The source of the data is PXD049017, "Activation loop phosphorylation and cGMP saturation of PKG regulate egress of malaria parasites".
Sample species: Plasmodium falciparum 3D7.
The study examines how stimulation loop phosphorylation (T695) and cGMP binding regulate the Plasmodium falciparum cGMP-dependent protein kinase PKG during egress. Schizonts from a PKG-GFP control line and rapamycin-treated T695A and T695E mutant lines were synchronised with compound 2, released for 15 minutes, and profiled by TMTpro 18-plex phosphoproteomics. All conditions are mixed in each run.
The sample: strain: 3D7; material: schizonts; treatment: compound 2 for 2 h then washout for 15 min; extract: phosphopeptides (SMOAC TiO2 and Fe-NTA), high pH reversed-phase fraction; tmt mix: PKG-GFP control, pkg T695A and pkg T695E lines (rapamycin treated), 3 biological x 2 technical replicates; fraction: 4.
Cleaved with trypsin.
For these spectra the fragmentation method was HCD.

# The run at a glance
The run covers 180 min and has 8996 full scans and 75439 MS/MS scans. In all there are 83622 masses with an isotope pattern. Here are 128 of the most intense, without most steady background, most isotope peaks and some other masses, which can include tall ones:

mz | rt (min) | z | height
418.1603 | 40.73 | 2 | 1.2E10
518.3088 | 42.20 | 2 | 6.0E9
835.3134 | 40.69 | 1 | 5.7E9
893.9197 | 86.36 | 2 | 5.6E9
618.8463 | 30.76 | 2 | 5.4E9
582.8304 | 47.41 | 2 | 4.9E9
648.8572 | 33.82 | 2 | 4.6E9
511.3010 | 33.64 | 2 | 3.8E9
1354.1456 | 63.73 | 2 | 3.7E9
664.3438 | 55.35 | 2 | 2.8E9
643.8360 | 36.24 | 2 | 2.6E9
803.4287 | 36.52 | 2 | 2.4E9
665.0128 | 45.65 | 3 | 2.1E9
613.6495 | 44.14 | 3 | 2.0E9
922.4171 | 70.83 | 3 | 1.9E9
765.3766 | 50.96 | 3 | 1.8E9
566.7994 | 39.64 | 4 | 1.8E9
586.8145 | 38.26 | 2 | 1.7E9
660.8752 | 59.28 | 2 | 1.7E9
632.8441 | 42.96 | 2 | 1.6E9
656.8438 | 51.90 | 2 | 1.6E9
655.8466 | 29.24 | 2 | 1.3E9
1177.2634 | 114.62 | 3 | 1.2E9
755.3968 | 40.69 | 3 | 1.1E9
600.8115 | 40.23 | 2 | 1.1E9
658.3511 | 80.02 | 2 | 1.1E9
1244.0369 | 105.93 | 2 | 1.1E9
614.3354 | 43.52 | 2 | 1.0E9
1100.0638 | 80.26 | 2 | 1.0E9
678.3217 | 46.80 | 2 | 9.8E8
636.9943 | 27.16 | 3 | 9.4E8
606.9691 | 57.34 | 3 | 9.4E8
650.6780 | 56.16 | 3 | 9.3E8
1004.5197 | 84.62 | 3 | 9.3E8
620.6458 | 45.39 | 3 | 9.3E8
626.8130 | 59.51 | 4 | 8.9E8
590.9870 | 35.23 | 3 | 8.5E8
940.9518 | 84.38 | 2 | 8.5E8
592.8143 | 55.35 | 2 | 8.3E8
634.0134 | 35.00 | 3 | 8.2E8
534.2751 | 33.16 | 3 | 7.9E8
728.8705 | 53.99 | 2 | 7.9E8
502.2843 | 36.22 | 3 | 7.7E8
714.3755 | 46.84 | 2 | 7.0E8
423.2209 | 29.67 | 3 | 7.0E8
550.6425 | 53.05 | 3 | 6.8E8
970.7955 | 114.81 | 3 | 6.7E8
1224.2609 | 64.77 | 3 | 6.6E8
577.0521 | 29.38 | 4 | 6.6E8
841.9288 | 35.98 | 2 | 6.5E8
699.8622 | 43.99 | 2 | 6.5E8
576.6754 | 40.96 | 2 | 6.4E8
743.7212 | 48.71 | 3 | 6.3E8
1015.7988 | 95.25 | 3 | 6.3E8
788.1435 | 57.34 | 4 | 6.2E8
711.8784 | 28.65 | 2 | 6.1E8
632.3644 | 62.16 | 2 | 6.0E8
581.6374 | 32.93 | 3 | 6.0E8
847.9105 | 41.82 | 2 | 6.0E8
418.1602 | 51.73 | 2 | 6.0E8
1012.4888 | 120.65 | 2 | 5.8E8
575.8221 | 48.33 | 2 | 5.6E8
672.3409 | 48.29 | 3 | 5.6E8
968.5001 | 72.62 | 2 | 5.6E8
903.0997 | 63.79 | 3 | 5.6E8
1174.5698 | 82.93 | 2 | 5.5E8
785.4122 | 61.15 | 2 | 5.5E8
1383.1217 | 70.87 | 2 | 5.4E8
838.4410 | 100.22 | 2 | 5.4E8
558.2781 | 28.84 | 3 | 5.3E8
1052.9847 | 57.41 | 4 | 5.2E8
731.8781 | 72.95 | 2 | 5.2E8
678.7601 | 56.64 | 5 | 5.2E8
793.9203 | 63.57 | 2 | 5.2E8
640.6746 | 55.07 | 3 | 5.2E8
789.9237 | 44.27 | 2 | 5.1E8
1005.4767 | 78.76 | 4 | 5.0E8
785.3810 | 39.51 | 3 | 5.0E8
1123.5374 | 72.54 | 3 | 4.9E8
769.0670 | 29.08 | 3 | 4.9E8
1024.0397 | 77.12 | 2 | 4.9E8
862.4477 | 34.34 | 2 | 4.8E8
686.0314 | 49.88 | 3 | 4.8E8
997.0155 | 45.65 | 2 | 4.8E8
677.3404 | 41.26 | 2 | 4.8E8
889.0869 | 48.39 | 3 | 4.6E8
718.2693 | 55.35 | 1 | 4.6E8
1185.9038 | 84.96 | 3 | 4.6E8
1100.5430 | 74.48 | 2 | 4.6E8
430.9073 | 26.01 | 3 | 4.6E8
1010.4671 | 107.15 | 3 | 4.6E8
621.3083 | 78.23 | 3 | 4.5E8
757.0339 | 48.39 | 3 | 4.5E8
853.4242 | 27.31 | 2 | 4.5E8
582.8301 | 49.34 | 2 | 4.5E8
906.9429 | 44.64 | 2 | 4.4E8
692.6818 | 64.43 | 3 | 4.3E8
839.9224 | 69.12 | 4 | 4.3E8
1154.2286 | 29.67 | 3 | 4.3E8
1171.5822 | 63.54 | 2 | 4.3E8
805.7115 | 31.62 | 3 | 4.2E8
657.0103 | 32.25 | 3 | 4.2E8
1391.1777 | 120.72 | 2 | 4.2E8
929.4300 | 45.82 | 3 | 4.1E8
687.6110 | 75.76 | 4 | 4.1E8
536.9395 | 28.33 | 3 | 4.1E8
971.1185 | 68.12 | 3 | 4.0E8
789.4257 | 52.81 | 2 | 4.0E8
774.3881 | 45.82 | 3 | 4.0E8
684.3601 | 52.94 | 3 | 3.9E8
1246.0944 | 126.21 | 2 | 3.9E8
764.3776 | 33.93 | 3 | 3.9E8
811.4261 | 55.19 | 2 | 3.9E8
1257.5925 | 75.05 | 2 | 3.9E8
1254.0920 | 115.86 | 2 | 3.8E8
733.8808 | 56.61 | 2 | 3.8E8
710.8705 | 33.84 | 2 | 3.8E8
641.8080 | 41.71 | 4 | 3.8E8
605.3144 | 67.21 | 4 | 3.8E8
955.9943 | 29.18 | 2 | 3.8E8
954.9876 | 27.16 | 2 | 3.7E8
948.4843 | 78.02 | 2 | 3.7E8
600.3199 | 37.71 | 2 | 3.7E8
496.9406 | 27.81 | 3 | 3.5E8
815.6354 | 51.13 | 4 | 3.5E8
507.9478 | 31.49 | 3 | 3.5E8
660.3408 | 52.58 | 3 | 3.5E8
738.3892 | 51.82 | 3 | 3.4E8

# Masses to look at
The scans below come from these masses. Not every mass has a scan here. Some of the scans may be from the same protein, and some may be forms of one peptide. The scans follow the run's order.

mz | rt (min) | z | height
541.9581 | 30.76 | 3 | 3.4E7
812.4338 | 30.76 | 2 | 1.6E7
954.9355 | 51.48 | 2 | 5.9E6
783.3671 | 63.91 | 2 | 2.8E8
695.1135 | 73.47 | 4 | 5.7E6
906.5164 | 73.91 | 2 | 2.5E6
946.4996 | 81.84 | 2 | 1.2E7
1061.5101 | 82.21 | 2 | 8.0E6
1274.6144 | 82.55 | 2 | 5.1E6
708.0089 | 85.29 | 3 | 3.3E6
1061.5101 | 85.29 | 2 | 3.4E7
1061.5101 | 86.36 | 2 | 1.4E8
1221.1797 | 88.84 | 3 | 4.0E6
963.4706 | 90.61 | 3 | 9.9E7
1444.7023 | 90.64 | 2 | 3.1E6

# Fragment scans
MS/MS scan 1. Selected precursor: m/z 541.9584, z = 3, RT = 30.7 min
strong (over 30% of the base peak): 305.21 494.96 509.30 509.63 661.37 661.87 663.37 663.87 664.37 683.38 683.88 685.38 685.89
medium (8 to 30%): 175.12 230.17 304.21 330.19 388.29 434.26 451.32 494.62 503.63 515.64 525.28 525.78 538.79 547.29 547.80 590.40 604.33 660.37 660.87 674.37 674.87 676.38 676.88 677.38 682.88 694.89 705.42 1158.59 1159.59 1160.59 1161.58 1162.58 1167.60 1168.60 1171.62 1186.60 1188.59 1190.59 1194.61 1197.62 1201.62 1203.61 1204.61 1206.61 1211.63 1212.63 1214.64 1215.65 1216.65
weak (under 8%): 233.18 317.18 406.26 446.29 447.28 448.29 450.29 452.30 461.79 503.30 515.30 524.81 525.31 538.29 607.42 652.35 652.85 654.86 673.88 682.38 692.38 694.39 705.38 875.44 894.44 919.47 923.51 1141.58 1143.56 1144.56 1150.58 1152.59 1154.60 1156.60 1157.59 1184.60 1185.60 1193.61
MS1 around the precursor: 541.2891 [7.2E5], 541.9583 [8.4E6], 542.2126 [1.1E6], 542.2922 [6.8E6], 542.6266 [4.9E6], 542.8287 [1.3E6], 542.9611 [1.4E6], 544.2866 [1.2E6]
Proposed sequence: (+304.21)-ET(+79.97)STVDRK(+304.21)
Estimated confidence: about even
Next best: (+304.21)-ETS(+79.97)TVDRK(+304.21) [about even]
These differ only in where the modification sits.
Labelled peaks under the best match: y2 2+ at 304.21 | cleaved tag at 305.21 | a1 at 406.26 | b1 at 434.26 | y1 at 451.32 | y5 2+ at 461.79 | prec-H3PO4 3+ at 509.30 | b7-H3PO4 2+ at 538.29 | b7-H3PO4 2+ 13C at 538.79 | y2-NH3 at 590.40 | b3-H3PO4 at 604.33 | y2 at 607.42 | b4-H3PO4 at 705.38 | y3-NH3 at 705.42 | b6-H3PO4 at 919.47

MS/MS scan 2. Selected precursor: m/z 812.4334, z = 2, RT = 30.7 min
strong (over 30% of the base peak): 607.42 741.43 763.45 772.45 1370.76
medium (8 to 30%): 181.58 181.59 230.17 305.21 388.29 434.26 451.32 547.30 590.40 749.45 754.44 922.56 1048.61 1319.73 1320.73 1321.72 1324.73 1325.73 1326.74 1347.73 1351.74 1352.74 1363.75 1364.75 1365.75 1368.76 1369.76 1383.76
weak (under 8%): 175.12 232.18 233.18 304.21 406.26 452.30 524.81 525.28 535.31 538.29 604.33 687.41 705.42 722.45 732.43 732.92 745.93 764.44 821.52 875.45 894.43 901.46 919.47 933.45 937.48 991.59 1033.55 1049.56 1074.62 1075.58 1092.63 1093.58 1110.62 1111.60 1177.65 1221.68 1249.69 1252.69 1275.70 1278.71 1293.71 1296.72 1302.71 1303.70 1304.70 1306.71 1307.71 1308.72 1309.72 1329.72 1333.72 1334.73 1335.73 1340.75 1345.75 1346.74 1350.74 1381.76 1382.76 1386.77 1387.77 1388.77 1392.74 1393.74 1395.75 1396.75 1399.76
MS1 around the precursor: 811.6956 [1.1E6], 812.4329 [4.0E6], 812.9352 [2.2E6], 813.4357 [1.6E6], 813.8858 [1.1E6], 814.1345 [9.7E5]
Proposed sequence: (+304.21)-ETS(+79.97)TVDRK(+304.21)
Estimated confidence: almost certain
Labelled peaks: cleaved tag at 305.21 | a1 at 406.26 | b1 at 434.26 | y1 at 451.32 | b2 at 535.31 | b7-H3PO4 2+ at 538.29 | y2-NH3 at 590.40 | b3-H3PO4 at 604.33 | y2 at 607.42 | y3-NH3 at 705.42 | y3 at 722.45 | prec-H3PO4 2+ at 763.45 | y4 at 821.52 | b6-H3PO4 at 919.47 | y5 at 922.56 | y6-H3PO4 at 991.59 | b7-H3PO4 at 1075.58 | y7-H3PO4 at 1092.63

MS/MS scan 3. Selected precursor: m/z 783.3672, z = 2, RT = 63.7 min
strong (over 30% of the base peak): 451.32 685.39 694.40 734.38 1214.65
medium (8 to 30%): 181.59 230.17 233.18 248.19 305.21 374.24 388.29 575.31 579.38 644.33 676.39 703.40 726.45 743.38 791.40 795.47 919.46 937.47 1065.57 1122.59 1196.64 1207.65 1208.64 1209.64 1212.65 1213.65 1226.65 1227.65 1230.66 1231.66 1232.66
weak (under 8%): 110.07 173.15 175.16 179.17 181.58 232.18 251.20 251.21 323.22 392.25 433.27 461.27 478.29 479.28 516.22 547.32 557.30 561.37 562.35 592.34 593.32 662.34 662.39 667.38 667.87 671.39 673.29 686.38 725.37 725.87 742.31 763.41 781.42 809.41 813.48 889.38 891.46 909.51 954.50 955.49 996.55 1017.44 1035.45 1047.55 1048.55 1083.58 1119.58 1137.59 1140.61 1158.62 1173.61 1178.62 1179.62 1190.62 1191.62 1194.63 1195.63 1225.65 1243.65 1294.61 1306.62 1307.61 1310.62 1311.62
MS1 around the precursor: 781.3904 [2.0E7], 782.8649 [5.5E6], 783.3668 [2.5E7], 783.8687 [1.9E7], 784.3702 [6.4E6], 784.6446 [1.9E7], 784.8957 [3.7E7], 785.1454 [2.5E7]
Proposed sequence: (+304.21)-S(+79.97)SNS(+79.97)FQK(+304.21)
Estimated confidence: more likely than not
Next best: (+304.21)-SS(+79.97)NS(+79.97)FQK(+304.21) [less likely]
These differ only in where the modification sits.
Labelled peaks under the best match: cleaved tag at 305.21 | y1 at 451.32 | b2-H3PO4 at 461.27 | y2-H2O at 561.37 | y2-NH3 at 562.35 | b3-H3PO4 at 575.31 | y2 at 579.38 | b3 at 673.29 | y3 at 726.45 | prec-H3PO4 2+ at 734.38 | b4-H3PO4 at 742.31 | y4-H3PO4 at 795.47 | b5-H3PO4 at 889.38 | y5-H3PO4 at 909.51 | y6-H3PO4 at 996.55 | b6-H3PO4 at 1017.44

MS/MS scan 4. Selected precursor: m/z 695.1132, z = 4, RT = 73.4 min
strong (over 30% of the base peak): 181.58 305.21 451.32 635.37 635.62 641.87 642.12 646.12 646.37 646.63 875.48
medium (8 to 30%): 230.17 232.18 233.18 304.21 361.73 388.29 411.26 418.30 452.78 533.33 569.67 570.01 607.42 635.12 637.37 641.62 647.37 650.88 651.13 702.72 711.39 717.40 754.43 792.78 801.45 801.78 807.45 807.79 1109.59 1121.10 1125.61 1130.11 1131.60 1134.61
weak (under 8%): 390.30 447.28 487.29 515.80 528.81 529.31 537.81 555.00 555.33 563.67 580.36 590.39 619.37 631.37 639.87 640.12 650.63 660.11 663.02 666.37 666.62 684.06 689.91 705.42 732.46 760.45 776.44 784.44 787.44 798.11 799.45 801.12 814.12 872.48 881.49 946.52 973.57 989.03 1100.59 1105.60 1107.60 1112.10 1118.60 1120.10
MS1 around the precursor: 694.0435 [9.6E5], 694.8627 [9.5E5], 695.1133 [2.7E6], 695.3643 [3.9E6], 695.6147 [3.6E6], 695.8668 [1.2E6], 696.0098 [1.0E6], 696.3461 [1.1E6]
Proposed sequence: (+304.21)-LDNIDAK(+304.21)ETS(+79.97)T(+79.97)VDRK(+304.21)
Estimated confidence: more likely than not
Next best: (+304.21)-LDNIDAK(+304.21)ET(+79.97)ST(+79.97)VDRK(+304.21) [less likely]; (+304.21)-LDNIDAK(+304.21)ET(+79.97)S(+79.97)TVDRK(+304.21) [less likely]
These differ only in where the modification sits.
Labelled peaks under the best match: y2 2+ at 304.21 | cleaved tag at 305.21 | y3 2+ at 361.73 | a1 at 390.30 | y4 2+ at 411.26 | b1 at 418.30 | y1 at 451.32 | y5-H3PO4 2+ at 452.78 | b2 at 533.33 | y2-NH3 at 590.39 | y2 at 607.42 | a3 at 619.37 | b3 at 647.37 | b7 2+ at 689.91 | y3-NH3 at 705.42 | a4 at 732.46 | b8 2+ at 754.43 | b4 at 760.45 | b5 at 875.48 | b6 at 946.52

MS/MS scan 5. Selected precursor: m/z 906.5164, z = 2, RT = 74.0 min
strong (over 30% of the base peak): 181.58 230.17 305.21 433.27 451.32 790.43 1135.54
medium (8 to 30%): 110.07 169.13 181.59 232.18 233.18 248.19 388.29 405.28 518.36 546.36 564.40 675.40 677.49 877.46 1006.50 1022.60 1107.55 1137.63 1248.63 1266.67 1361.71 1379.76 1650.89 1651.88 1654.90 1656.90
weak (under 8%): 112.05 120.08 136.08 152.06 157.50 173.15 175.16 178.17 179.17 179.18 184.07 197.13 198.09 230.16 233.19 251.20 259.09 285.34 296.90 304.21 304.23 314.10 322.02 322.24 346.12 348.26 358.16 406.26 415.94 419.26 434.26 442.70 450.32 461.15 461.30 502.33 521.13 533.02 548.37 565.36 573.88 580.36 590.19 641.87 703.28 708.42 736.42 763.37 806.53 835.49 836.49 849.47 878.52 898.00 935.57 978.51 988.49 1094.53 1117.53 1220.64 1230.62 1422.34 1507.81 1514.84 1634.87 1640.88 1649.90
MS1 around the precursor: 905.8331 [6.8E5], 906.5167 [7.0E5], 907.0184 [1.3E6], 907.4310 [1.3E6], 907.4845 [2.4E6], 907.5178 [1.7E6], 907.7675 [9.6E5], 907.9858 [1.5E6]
Proposed sequence: (+304.21)-QIEDSEEIIK(+304.21)
Estimated confidence: almost certain
Labelled peaks: int EE at 259.09 | cleaved tag at 305.21 | int SEE at 346.12 | int IED at 358.16 | a1 at 405.28 | b1 at 433.27 | y1 at 451.32 | int EDSE at 461.15 | a2 at 518.36 | b2 at 546.36 | y2 at 564.40 | b3 at 675.40 | y3 at 677.49 | b4 at 790.43 | y4 at 806.53 | b5 at 877.46 | prec-NH3 2+ at 898.00 | y5 at 935.57 | a6 at 978.51 | b6-H2O at 988.49 | b6 at 1006.50 | y6 at 1022.60 | a7 at 1107.55 | b7-H2O at 1117.53 | b7 at 1135.54 | y7 at 1137.63 | a8 at 1220.64 | b8-H2O at 1230.62 | b8 at 1248.63 | y8 at 1266.67 | b9 at 1361.71 | y9 at 1379.76

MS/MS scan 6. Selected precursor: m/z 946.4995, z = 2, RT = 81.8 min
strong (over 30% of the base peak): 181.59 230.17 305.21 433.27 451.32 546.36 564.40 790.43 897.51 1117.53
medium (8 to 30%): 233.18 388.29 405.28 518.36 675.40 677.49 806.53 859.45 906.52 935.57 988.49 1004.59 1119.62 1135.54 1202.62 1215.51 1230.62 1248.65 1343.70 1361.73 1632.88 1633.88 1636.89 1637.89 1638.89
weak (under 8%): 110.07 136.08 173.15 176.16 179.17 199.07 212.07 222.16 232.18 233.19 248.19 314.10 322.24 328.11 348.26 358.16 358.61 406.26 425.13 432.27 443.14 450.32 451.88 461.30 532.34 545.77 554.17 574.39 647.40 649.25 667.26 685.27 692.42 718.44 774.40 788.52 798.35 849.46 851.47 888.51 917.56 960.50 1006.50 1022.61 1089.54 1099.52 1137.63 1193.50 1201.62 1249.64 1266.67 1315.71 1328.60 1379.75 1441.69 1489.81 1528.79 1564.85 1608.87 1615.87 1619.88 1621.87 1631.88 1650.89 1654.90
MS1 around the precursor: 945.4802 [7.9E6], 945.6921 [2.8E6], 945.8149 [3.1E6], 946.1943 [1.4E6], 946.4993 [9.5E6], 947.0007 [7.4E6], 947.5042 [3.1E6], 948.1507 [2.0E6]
Relative to scan 5, the neutral mass is about 79.97 Da heavier. Recurring here: that scan's b2, b3, b4, y1, y2, y3, y4 and y5. Moved by the same mass: scan 5's b7 to 1215.51, b8 to 1328.60, b9 to 1441.69.
Proposed sequence: (+304.21)-QIEDS(+79.97)EEIIK(+304.21)
Estimated confidence: almost certain
Labelled peaks: cleaved tag at 305.21 | int IED at 358.16 | a1 at 405.28 | b1 at 433.27 | y1 at 451.32 | a2 at 518.36 | b2 at 546.36 | y2 at 564.40 | a3 at 647.40 | b3 at 675.40 | y3 at 677.49 | y4-H2O at 788.52 | b4 at 790.43 | y4 at 806.53 | b5-H3PO4 at 859.45 | prec-H3PO4 2+ at 897.51 | y5-H2O at 917.56 | y5 at 935.57 | b6-H3PO4 at 988.49 | y6-H3PO4 at 1004.59 | b7-H3PO4 at 1117.53 | y7-H3PO4 at 1119.62 | b7 at 1215.51 | b8-H3PO4 at 1230.62 | y8-H3PO4 at 1248.65 | b8 at 1328.60 | b9-H3PO4 at 1343.70 | b9 at 1441.69

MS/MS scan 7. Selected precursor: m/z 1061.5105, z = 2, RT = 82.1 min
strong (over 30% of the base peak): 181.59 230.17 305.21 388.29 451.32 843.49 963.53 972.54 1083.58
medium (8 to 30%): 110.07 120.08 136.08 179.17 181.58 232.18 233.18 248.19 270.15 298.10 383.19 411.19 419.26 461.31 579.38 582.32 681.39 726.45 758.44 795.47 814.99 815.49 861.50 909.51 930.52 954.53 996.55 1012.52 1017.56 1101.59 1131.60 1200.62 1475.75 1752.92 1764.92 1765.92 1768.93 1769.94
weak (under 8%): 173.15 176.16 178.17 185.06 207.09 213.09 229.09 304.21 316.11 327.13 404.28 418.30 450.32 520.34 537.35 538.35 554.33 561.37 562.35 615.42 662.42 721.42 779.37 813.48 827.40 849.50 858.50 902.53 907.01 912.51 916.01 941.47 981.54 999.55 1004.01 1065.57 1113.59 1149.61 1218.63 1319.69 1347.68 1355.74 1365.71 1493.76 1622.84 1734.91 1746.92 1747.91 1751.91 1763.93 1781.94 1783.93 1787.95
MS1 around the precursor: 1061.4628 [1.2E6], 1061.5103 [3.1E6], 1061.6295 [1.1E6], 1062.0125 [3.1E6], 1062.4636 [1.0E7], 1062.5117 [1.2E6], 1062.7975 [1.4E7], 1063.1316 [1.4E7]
Proposed sequence: (+42.01)-ADS(+79.97)IK(+304.21)SSNS(+79.97)FQK(+304.21)
Estimated confidence: almost certain
Labelled peaks: F immonium at 120.08 | b3-H3PO4 at 298.10 | cleaved tag at 305.21 | b4-H3PO4 at 411.19 | y1 at 451.32 | y2-H2O at 561.37 | y2-NH3 at 562.35 | y2 at 579.38 | int K(+304.21)SSN at 721.42 | y3 at 726.45 | y8-H3PO4 2+ at 758.44 | y4-H3PO4 at 795.47 | y9-H3PO4 2+ at 814.99 | y9-H3PO4 2+ 13C at 815.49 | b5-H3PO4 at 843.49 | y5-H3PO4 at 909.51 | b6-H3PO4 at 930.52 | b5 at 941.47 | y6-H3PO4 at 996.55 | prec-H3PO4 2+ at 1012.52 | b7-H3PO4 at 1017.56 | y7-H3PO4 at 1083.58 | b8-H3PO4 at 1131.60

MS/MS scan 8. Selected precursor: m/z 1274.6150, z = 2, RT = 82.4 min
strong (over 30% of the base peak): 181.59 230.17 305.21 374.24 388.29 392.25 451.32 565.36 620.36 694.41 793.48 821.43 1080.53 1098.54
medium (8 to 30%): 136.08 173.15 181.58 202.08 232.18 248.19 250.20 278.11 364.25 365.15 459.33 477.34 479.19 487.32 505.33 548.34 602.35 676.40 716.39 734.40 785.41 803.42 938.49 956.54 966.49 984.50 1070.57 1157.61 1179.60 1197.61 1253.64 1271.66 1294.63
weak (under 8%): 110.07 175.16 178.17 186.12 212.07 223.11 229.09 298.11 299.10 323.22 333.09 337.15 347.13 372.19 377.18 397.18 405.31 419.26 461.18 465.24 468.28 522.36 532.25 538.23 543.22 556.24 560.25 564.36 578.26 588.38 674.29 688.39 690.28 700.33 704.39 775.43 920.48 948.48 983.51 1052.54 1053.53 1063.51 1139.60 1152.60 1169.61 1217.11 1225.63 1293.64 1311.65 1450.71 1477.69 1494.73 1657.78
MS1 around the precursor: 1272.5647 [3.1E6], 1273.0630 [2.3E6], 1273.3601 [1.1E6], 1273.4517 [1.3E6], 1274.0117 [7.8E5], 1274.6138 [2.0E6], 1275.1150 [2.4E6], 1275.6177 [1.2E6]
Proposed sequence: (+304.21)-SLDNSYNVNS(+79.97)NYVENK(+304.21)
Estimated confidence: almost certain
Labelled peaks: Y immonium at 136.08 | int NS at 202.08 | int YN at 278.11 | cleaved tag at 305.21 | int NSY-H2O at 347.13 | a1 at 364.25 | int NSY at 365.15 | int YNV at 377.18 | b1 at 392.25 | y1 at 451.32 | a2 at 477.34 | int NSYN at 479.19 | b2-H2O at 487.32 | b2 at 505.33 | y2-NH3 at 548.34 | y2 at 565.36 | b3-H2O at 602.35 | b3 at 620.36 | y3-H2O at 676.40 | y3 at 694.41 | b4-H2O at 716.39 | b4 at 734.40 | y4 at 793.48 | b5-H2O at 803.42 | b5 at 821.43 | y5 at 956.54 | b6-H2O at 966.49 | b6 at 984.50 | b7-H2O at 1080.53 | b7 at 1098.54 | y7-H3PO4 at 1139.60 | a8 at 1169.61 | b8-H2O at 1179.60 | b8 at 1197.61 | prec-H3PO4 2+ at 1225.63 | y8-H3PO4 at 1253.64 | b9-H2O at 1293.64 | b9-NH3 at 1294.63 | b9 at 1311.65 | b11-H3PO4 at 1494.73 | b12-H3PO4 at 1657.78

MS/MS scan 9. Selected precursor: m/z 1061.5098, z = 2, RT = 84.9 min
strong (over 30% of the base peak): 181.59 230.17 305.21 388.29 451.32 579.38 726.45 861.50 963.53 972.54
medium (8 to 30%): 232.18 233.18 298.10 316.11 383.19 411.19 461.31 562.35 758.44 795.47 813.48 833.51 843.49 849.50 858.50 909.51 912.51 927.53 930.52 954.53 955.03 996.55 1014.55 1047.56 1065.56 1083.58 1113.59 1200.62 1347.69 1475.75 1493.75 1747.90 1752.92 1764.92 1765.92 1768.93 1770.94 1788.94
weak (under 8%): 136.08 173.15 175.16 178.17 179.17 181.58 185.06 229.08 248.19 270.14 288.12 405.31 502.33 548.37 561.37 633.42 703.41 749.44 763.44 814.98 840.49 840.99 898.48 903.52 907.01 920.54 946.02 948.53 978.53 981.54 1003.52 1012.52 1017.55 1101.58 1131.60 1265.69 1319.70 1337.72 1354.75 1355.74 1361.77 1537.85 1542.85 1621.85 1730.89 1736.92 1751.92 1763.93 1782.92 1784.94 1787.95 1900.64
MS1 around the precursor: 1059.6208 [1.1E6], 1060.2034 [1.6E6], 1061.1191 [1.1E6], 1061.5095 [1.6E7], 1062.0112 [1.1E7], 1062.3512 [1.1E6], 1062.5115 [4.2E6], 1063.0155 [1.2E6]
Same precursor as scan 7, but 3 min later. Shared peaks include that scan's y1, y2 and y3.
Proposed sequence: (+42.01)-ADS(+79.97)IK(+304.21)SSNS(+79.97)FQK(+304.21)
Estimated confidence: about even
Next best: (+42.01)-ADS(+79.97)IK(+304.21)SS(+79.97)NSFQK(+304.21) [less likely]; (+42.01)-ADS(+79.97)IK(+304.21)S(+79.97)SNSFQK(+304.21) [less likely]
These differ only in where the modification sits.
Labelled peaks under the best match: b2 at 229.08 | b3-H3PO4 at 298.10 | cleaved tag at 305.21 | b4-H3PO4 at 411.19 | y1 at 451.32 | y2-H2O at 561.37 | y2-NH3 at 562.35 | y2 at 579.38 | int IK(+304.21)S at 633.42 | y3 at 726.45 | y8-H3PO4 2+ at 758.44 | y4-H3PO4 at 795.47 | y9-H3PO4 2+ at 814.98 | b5-H3PO4 at 843.49 | y10-H3PO4 2+ at 898.48 | y5-H3PO4 at 909.51 | b6-H3PO4 at 930.52 | y6-H3PO4 at 996.55 | prec-H3PO4 2+ at 1012.52 | b7-H3PO4 at 1017.55 | y7-H3PO4 at 1083.58 | b8-H3PO4 at 1131.60

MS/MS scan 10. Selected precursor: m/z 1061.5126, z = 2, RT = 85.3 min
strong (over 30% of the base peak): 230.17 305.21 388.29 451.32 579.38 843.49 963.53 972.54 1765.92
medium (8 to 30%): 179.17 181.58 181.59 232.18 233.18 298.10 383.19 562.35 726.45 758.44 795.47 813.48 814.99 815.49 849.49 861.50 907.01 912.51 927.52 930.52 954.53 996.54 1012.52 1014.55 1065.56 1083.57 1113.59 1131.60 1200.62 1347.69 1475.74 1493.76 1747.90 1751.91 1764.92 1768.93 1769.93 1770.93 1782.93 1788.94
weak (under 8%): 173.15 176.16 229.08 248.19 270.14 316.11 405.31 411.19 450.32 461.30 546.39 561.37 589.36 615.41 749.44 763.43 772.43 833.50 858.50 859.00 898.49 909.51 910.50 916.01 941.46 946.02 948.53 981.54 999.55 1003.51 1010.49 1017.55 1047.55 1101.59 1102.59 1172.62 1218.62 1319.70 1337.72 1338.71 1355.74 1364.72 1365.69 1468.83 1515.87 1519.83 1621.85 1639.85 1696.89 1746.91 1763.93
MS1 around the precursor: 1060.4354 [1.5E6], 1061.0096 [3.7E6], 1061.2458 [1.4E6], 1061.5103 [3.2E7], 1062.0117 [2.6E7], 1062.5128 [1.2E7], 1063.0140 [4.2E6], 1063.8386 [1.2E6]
The same precursor as scan 7, but 3 min later. A modification may sit on another residue here, which would move the fragments between the two sites. Shared peaks include scan 7's b5, y1, y2 and y3.
Proposed sequence: (+42.01)-ADS(+79.97)IK(+304.21)S(+79.97)SNSFQK(+304.21)
Estimated confidence: about even
Next best: (+42.01)-ADS(+79.97)IK(+304.21)SS(+79.97)NSFQK(+304.21) [less likely]; (+42.01)-ADS(+79.97)IK(+304.21)SSNS(+79.97)FQK(+304.21) [less likely]
These differ only in where the modification sits.
Labelled peaks under the best match: b2 at 229.08 | b3-H3PO4 at 298.10 | cleaved tag at 305.21 | b4-H3PO4 at 411.19 | y1 at 451.32 | y2-H2O at 561.37 | y2-NH3 at 562.35 | y2 at 579.38 | y3 at 726.45 | y8-H3PO4 2+ at 758.44 | y4-H2O at 795.47 | y4 at 813.48 | y9-H3PO4 2+ at 814.99 | y9-H3PO4 2+ 13C at 815.49 | b5-H3PO4 at 843.49 | y10-H3PO4 2+ at 898.49 | y5-H2O at 909.51 | y5-NH3 at 910.50 | y5 at 927.52 | b5 at 941.46 | y6-H2O at 996.54 | b6-H3PO4 at 1010.49 | prec-H3PO4 2+ at 1012.52 | y6 at 1014.55 | y7-H3PO4 at 1083.57 | y8-H3PO4 at 1515.87

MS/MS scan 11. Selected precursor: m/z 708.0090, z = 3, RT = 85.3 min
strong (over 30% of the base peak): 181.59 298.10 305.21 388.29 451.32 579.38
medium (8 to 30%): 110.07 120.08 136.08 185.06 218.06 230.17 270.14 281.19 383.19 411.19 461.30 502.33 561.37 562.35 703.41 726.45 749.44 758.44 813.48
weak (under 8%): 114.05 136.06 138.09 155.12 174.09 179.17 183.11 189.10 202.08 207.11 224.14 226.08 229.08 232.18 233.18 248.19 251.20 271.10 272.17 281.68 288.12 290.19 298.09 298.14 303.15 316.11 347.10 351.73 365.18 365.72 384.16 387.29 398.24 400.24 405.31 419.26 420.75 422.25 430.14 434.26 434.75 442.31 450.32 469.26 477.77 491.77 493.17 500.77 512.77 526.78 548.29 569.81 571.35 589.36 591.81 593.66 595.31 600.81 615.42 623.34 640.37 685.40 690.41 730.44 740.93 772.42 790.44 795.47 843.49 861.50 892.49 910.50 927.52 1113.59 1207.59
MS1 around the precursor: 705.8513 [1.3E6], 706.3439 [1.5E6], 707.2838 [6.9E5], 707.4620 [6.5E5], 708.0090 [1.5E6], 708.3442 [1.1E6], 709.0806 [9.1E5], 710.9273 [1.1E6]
Proposed sequence: (+42.01)-ADS(+79.97)IK(+304.21)S(+79.97)SNSFQK(+304.21)
Estimated confidence: about even
Next best: (+42.01)-ADS(+79.97)IK(+304.21)SS(+79.97)NSFQK(+304.21) [about even]; (+42.01)-ADSIK(+304.21)S(+79.97)S(+79.97)NSFQK(+304.21) [less likely]
These differ only in where the modification sits.
Labelled peaks under the best match: b1 at 114.05 | F immonium at 120.08 | b2 at 229.08 | y2-NH3 2+ at 281.68 | y2 2+ at 290.19 | b3-H3PO4 at 298.10 | cleaved tag at 305.21 | y4-H2O 2+ at 398.24 | b4-H3PO4 at 411.19 | b5-H3PO4 2+ at 422.25 | y1 at 451.32 | y2-H2O at 561.37 | y2-NH3 at 562.35 | y2 at 579.38 | y3 at 726.45 | y8-H3PO4 2+ at 758.44 | y4-H2O at 795.47 | y4 at 813.48 | b5-H3PO4 at 843.49 | y5-NH3 at 910.50 | y5 at 927.52

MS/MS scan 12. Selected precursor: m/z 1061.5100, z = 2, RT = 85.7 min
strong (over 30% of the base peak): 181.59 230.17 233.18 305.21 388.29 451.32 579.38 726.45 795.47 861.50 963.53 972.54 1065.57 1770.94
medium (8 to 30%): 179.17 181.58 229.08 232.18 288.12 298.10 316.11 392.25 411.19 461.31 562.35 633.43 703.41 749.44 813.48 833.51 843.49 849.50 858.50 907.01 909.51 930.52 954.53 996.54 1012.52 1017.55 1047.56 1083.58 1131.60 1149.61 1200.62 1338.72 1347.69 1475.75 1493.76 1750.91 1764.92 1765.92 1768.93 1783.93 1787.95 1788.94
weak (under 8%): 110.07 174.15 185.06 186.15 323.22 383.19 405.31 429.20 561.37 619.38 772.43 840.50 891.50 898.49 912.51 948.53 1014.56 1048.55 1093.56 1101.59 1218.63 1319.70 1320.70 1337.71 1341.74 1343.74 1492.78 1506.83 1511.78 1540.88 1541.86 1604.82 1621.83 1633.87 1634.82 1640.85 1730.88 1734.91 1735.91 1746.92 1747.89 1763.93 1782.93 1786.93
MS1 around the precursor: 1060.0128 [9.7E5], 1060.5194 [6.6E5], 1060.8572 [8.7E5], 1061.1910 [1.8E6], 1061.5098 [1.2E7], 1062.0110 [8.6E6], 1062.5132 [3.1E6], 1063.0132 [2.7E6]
Same precursor as scan 7, but 4 min later. A modification may sit on another residue here, which would move the fragments between the two sites. Shared peaks include that scan's y1, y2 and y3.
Proposed sequence: (+42.01)-ADSIK(+304.21)S(+79.97)SNS(+79.97)FQK(+304.21)
Estimated confidence: about even
Next best: (+42.01)-ADSIK(+304.21)SS(+79.97)NS(+79.97)FQK(+304.21) [about even]
These differ only in where the modification sits.
Labelled peaks under the best match: b2 at 229.08 | a3 at 288.12 | b3-H2O at 298.10 | cleaved tag at 305.21 | b3 at 316.11 | b4-H2O at 411.19 | b4 at 429.20 | y1 at 451.32 | y2-H2O at 561.37 | y2-NH3 at 562.35 | y2 at 579.38 | int SIK(+304.21) at 633.43 | y3 at 726.45 | y4-H3PO4 at 795.47 | a5 at 833.51 | b5-H2O at 843.49 | b5 at 861.50 | y10-H3PO4 2+ at 898.49 | y5-H3PO4 at 909.51 | b6-H3PO4 at 930.52 | y6-H3PO4 at 996.54 | prec-H3PO4 2+ at 1012.52 | b7-H3PO4 at 1017.55 | b8-H3PO4 at 1131.60

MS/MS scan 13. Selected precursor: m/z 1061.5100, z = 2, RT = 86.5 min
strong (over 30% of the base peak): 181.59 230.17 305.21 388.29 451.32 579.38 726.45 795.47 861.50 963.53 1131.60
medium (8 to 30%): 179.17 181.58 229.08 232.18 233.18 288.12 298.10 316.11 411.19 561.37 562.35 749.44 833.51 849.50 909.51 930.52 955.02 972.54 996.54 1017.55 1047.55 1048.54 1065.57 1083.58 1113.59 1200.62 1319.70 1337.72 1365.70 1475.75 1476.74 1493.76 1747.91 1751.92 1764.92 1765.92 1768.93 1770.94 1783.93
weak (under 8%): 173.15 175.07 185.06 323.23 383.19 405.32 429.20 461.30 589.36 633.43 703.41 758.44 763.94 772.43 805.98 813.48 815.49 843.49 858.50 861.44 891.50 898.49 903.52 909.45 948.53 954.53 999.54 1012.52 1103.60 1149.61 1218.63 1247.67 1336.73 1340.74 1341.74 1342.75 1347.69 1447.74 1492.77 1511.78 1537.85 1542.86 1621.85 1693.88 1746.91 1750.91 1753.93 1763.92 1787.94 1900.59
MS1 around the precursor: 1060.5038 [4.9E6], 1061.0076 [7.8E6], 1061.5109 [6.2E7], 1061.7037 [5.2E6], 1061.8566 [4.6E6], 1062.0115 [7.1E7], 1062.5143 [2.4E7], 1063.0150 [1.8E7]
Same precursor as scan 7, but 4 min later. A modification may sit on another residue here, which would move the fragments between the two sites. Shared peaks include that scan's y1, y2 and y3.
Proposed sequence: (+42.01)-ADSIK(+304.21)S(+79.97)SNS(+79.97)FQK(+304.21)
Estimated confidence: about even
Next best: (+42.01)-ADSIK(+304.21)SS(+79.97)NS(+79.97)FQK(+304.21) [less likely]; (+42.01)-ADS(+79.97)IK(+304.21)SSNS(+79.97)FQK(+304.21) [less likely]
These differ only in where the modification sits.
Labelled peaks under the best match: b2 at 229.08 | a3 at 288.12 | b3-H2O at 298.10 | cleaved tag at 305.21 | b3 at 316.11 | b4-H2O at 411.19 | b4 at 429.20 | y1 at 451.32 | y2-H2O at 561.37 | y2-NH3 at 562.35 | y2 at 579.38 | int SIK(+304.21) at 633.43 | y3 at 726.45 | y4-H3PO4 at 795.47 | a5 at 833.51 | b5-H2O at 843.49 | b5 at 861.50 | y10-H3PO4 2+ at 898.49 | y5-H3PO4 at 909.51 | b6-H3PO4 at 930.52 | y6-H3PO4 at 996.54 | prec-H3PO4 2+ at 1012.52 | b7-H3PO4 at 1017.55 | b8-H3PO4 at 1131.60

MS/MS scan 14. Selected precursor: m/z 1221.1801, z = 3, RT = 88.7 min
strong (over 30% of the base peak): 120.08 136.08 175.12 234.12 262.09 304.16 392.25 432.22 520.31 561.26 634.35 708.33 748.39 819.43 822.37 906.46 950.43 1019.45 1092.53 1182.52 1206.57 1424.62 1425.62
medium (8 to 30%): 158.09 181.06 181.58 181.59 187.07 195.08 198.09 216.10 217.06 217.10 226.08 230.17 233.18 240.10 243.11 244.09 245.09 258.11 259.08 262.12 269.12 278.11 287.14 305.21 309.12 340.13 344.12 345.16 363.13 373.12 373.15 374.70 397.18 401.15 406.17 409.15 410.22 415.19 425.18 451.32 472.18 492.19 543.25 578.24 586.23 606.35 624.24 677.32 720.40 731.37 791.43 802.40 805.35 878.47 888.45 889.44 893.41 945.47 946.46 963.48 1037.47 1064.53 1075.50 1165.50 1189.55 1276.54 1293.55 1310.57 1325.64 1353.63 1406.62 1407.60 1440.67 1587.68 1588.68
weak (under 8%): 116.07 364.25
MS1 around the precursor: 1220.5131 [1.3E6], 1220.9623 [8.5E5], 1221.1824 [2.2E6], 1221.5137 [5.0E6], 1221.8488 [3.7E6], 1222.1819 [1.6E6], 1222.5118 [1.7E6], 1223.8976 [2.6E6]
Proposed sequence: (+304.21)-SQNNASGENFSQM(+15.99)NFYNQYS(+79.97)GANFEQER
Estimated confidence: almost certain
Labelled peaks: F immonium at 120.08 | Y immonium at 136.08 | y1-NH3 at 158.09 | y1 at 175.12 | int GE at 187.07 | int SQ-H2O at 198.09 | int SQ at 216.10 | int EN-H2O at 226.08 | int NF-CO at 234.12 | int EQ-H2O at 240.10 | int QN at 243.11 | int EN at 244.09 | int EQ at 258.11 | int M(+15.99)N at 262.09 | int NF at 262.12 | int YN at 278.11 | y2-NH3 at 287.14 | y2 at 304.16 | cleaved tag at 305.21 | int SQM(+15.99) at 363.13 | a1 at 364.25 | b1 at 392.25 | int YNQ at 406.17 | int M(+15.99)NF at 409.15 | y3-NH3 at 415.19 | int NFY at 425.18 | y3 at 432.22 | b2 at 520.31 | y4-H2O at 543.25 | y4 at 561.26 | a3 at 606.35 | b3 at 634.35 | y5 at 708.33 | a4 at 720.40 | b4-NH3 at 731.37 | b4 at 748.39 | a5 at 791.43 | b5-NH3 at 802.40 | y6-NH3 at 805.35 | b5 at 819.43 | y6 at 822.37 | a6 at 878.47 | b6-H2O at 888.45 | b6-NH3 at 889.44 | y7 at 893.41 | b6 at 906.46 | b7-H2O at 945.47 | b7-NH3 at 946.46 | y8 at 950.43 | b7 at 963.48 | y9-H3PO4 at 1019.45 | a8 at 1064.53 | b8-NH3 at 1075.50 | b8 at 1092.53 | y10-H3PO4 at 1182.52 | b9-NH3 at 1189.55 | b9 at 1206.57 | y11-H3PO4 at 1310.57 | a10 at 1325.64 | b10 at 1353.63 | y12-H3PO4 at 1424.62 | y12-H3PO4 13C at 1425.62 | b11 at 1440.67 | y13-H3PO4 at 1587.68 | y13-H3PO4 13C at 1588.68

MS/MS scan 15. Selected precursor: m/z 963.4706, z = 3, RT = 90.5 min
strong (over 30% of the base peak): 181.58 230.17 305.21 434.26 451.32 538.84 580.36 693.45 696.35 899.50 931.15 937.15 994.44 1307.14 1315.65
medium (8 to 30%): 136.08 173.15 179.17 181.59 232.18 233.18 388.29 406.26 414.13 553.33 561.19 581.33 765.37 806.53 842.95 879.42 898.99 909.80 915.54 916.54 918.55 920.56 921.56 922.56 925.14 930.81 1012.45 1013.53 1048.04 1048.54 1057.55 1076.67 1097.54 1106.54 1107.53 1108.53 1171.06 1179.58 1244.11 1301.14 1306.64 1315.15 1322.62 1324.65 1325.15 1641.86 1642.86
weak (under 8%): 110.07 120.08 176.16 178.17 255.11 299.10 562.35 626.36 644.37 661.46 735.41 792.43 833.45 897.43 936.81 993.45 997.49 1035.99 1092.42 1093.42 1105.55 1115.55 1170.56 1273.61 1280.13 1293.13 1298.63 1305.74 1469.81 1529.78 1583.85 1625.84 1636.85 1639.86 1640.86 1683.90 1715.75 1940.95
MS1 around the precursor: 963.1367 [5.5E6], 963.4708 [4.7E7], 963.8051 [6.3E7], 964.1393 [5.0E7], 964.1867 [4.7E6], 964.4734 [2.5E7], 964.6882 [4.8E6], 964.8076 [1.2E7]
Proposed sequence: (+304.21)-EFDS(+79.97)NDITNYNDRNIIEK(+304.21)
Estimated confidence: highly likely
Labelled peaks: F immonium at 120.08 | Y immonium at 136.08 | cleaved tag at 305.21 | a1 at 406.26 | b1 at 434.26 | y1 at 451.32 | y6 2+ at 538.84 | a2 at 553.33 | y2-H2O at 562.35 | y2 at 580.36 | b2 at 581.33 | y8-H2O 2+ at 644.37 | y3 at 693.45 | b3 at 696.35 | b4-H3PO4 at 765.37 | y4 at 806.53 | y11-H2O 2+ at 833.45 | b5-H3PO4 at 879.42 | y12 2+ at 898.99 | y12 2+ 13C at 899.50 | prec-H3PO4 3+ at 930.81 | b6-H3PO4 at 994.44 | y14 2+ at 1013.53 | y15-H3PO4 2+ at 1048.04 | y15-H3PO4 2+ 13C at 1048.54 | y6 at 1076.67 | b6 at 1092.42 | b6 13C at 1093.42 | y16-H3PO4 2+ at 1105.55 | b7-H3PO4 at 1107.53 | b7-H3PO4 13C at 1108.53 | b17-H3PO4 2+ at 1170.56 | b17-H3PO4 2+ 13C at 1171.06 | y8 at 1305.74 | b9-H3PO4 at 1322.62 | y11 at 1683.90

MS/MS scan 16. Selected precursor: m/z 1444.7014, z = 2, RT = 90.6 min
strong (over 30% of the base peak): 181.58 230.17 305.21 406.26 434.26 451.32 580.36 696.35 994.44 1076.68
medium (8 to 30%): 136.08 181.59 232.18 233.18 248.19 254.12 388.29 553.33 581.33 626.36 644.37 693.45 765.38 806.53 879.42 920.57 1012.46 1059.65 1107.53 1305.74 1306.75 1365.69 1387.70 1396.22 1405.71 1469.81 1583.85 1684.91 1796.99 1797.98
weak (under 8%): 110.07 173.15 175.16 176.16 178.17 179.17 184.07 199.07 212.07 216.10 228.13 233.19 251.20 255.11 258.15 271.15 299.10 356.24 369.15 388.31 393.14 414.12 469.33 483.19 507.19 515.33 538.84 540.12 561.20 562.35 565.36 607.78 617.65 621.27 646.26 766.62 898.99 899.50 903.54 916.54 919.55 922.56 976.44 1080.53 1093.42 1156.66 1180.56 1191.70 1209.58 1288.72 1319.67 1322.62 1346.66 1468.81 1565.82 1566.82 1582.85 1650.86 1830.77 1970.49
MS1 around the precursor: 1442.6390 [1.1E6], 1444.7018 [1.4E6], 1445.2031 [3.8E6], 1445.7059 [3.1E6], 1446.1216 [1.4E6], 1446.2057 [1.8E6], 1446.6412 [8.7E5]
The same neutral mass as scan 15, at another charge and at about the same time. Recurring here: scan 15's b3, y1, y2, y3, y4, y6, y8 and y12 2+.
Proposed sequence: (+304.21)-EFDS(+79.97)NDITNYNDRNIIEK(+304.21)
Estimated confidence: almost certain
Labelled peaks: Y immonium at 136.08 | int TN at 216.10 | int NI at 228.13 | int RN at 271.15 | cleaved tag at 305.21 | int YND at 393.14 | a1 at 406.26 | b1 at 434.26 | y1 at 451.32 | int NYND at 507.19 | a2 at 553.33 | y2-H2O at 562.35 | y2 at 580.36 | b2 at 581.33 | y3 at 693.45 | b3 at 696.35 | b4-H3PO4 at 765.38 | y4 at 806.53 | b5-H3PO4 at 879.42 | y12 2+ at 898.99 | y5 at 920.57 | b6-H3PO4 at 994.44 | y6-NH3 at 1059.65 | y6 at 1076.68 | b7-H3PO4 at 1107.53 | y7 at 1191.70 | y8-NH3 at 1288.72 | y8 at 1305.74 | y8 13C at 1306.75 | b9-H3PO4 at 1322.62 | y9 at 1468.81 | y9 13C at 1469.81 | y10-NH3 at 1565.82 | y10-NH3 13C at 1566.82 | y10 at 1582.85 | y10 13C at 1583.85 | y12 at 1796.99 | y12 13C at 1797.98

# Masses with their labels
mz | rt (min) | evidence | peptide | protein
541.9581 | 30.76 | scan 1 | (+304.21)-ET(+79.97)STVDRK(+304.21) (site uncertain) | Inner membrane complex protein 1c, putative (Q8IK01)
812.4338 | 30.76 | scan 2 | (+304.21)-ETS(+79.97)TVDRK(+304.21) | Inner membrane complex protein 1c, putative (Q8IK01)
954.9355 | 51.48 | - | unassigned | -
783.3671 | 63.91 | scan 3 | (+304.21)-S(+79.97)SNS(+79.97)FQK(+304.21) (site uncertain) | Inner membrane complex protein 1c, putative (Q8IK01)
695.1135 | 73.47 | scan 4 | (+304.21)-LDNIDAK(+304.21)ETS(+79.97)T(+79.97)VDRK(+304.21) (site uncertain) | Inner membrane complex protein 1c, putative (Q8IK01)
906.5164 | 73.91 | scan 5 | (+304.21)-QIEDSEEIIK(+304.21) | Inner membrane complex protein 1c, putative (Q8IK01)
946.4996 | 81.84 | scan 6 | (+304.21)-QIEDS(+79.97)EEIIK(+304.21) | Inner membrane complex protein 1c, putative (Q8IK01)
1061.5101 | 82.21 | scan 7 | (+42.01)-ADS(+79.97)IK(+304.21)SSNS(+79.97)FQK(+304.21) | Inner membrane complex protein 1c, putative (Q8IK01)
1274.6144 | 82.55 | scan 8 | (+304.21)-SLDNSYNVNS(+79.97)NYVENK(+304.21) | Uncharacterized protein (O97243)
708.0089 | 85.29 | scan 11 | (+42.01)-ADS(+79.97)IK(+304.21)S(+79.97)SNSFQK(+304.21) (site uncertain) | Inner membrane complex protein 1c, putative (Q8IK01)
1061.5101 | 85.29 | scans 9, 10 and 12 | (+42.01)-ADS(+79.97)IK(+304.21)S(+79.97)SNSFQK(+304.21) (site uncertain) | Inner membrane complex protein 1c, putative (Q8IK01)
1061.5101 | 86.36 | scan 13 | (+42.01)-ADSIK(+304.21)S(+79.97)SNS(+79.97)FQK(+304.21) (site uncertain) | Inner membrane complex protein 1c, putative (Q8IK01)
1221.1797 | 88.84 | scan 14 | (+304.21)-SQNNASGENFSQM(+15.99)NFYNQYS(+79.97)GANFEQER | Inner membrane complex protein 1c, putative (Q8IK01)
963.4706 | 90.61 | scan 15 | (+304.21)-EFDS(+79.97)NDITNYNDRNIIEK(+304.21) | Uncharacterized protein (O97243)
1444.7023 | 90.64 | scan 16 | (+304.21)-EFDS(+79.97)NDITNYNDRNIIEK(+304.21) | Uncharacterized protein (O97243)

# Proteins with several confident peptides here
- Scans 1, 2, 3, 4, 5, 6, 7, 9, 10, 11, 12, 13 and 14: 6 peptides of Inner membrane complex protein 1c, putative (PF3D7_1003600, Q8IK01). These scans cover residues 2-28, 142-151 and 220-247 of its 281 residues.
- Scans 8, 15 and 16: 2 peptides of Uncharacterized protein (PF3D7_0306100, O97243). These scans cover residues 377-392 and 469-486 of its 628 residues.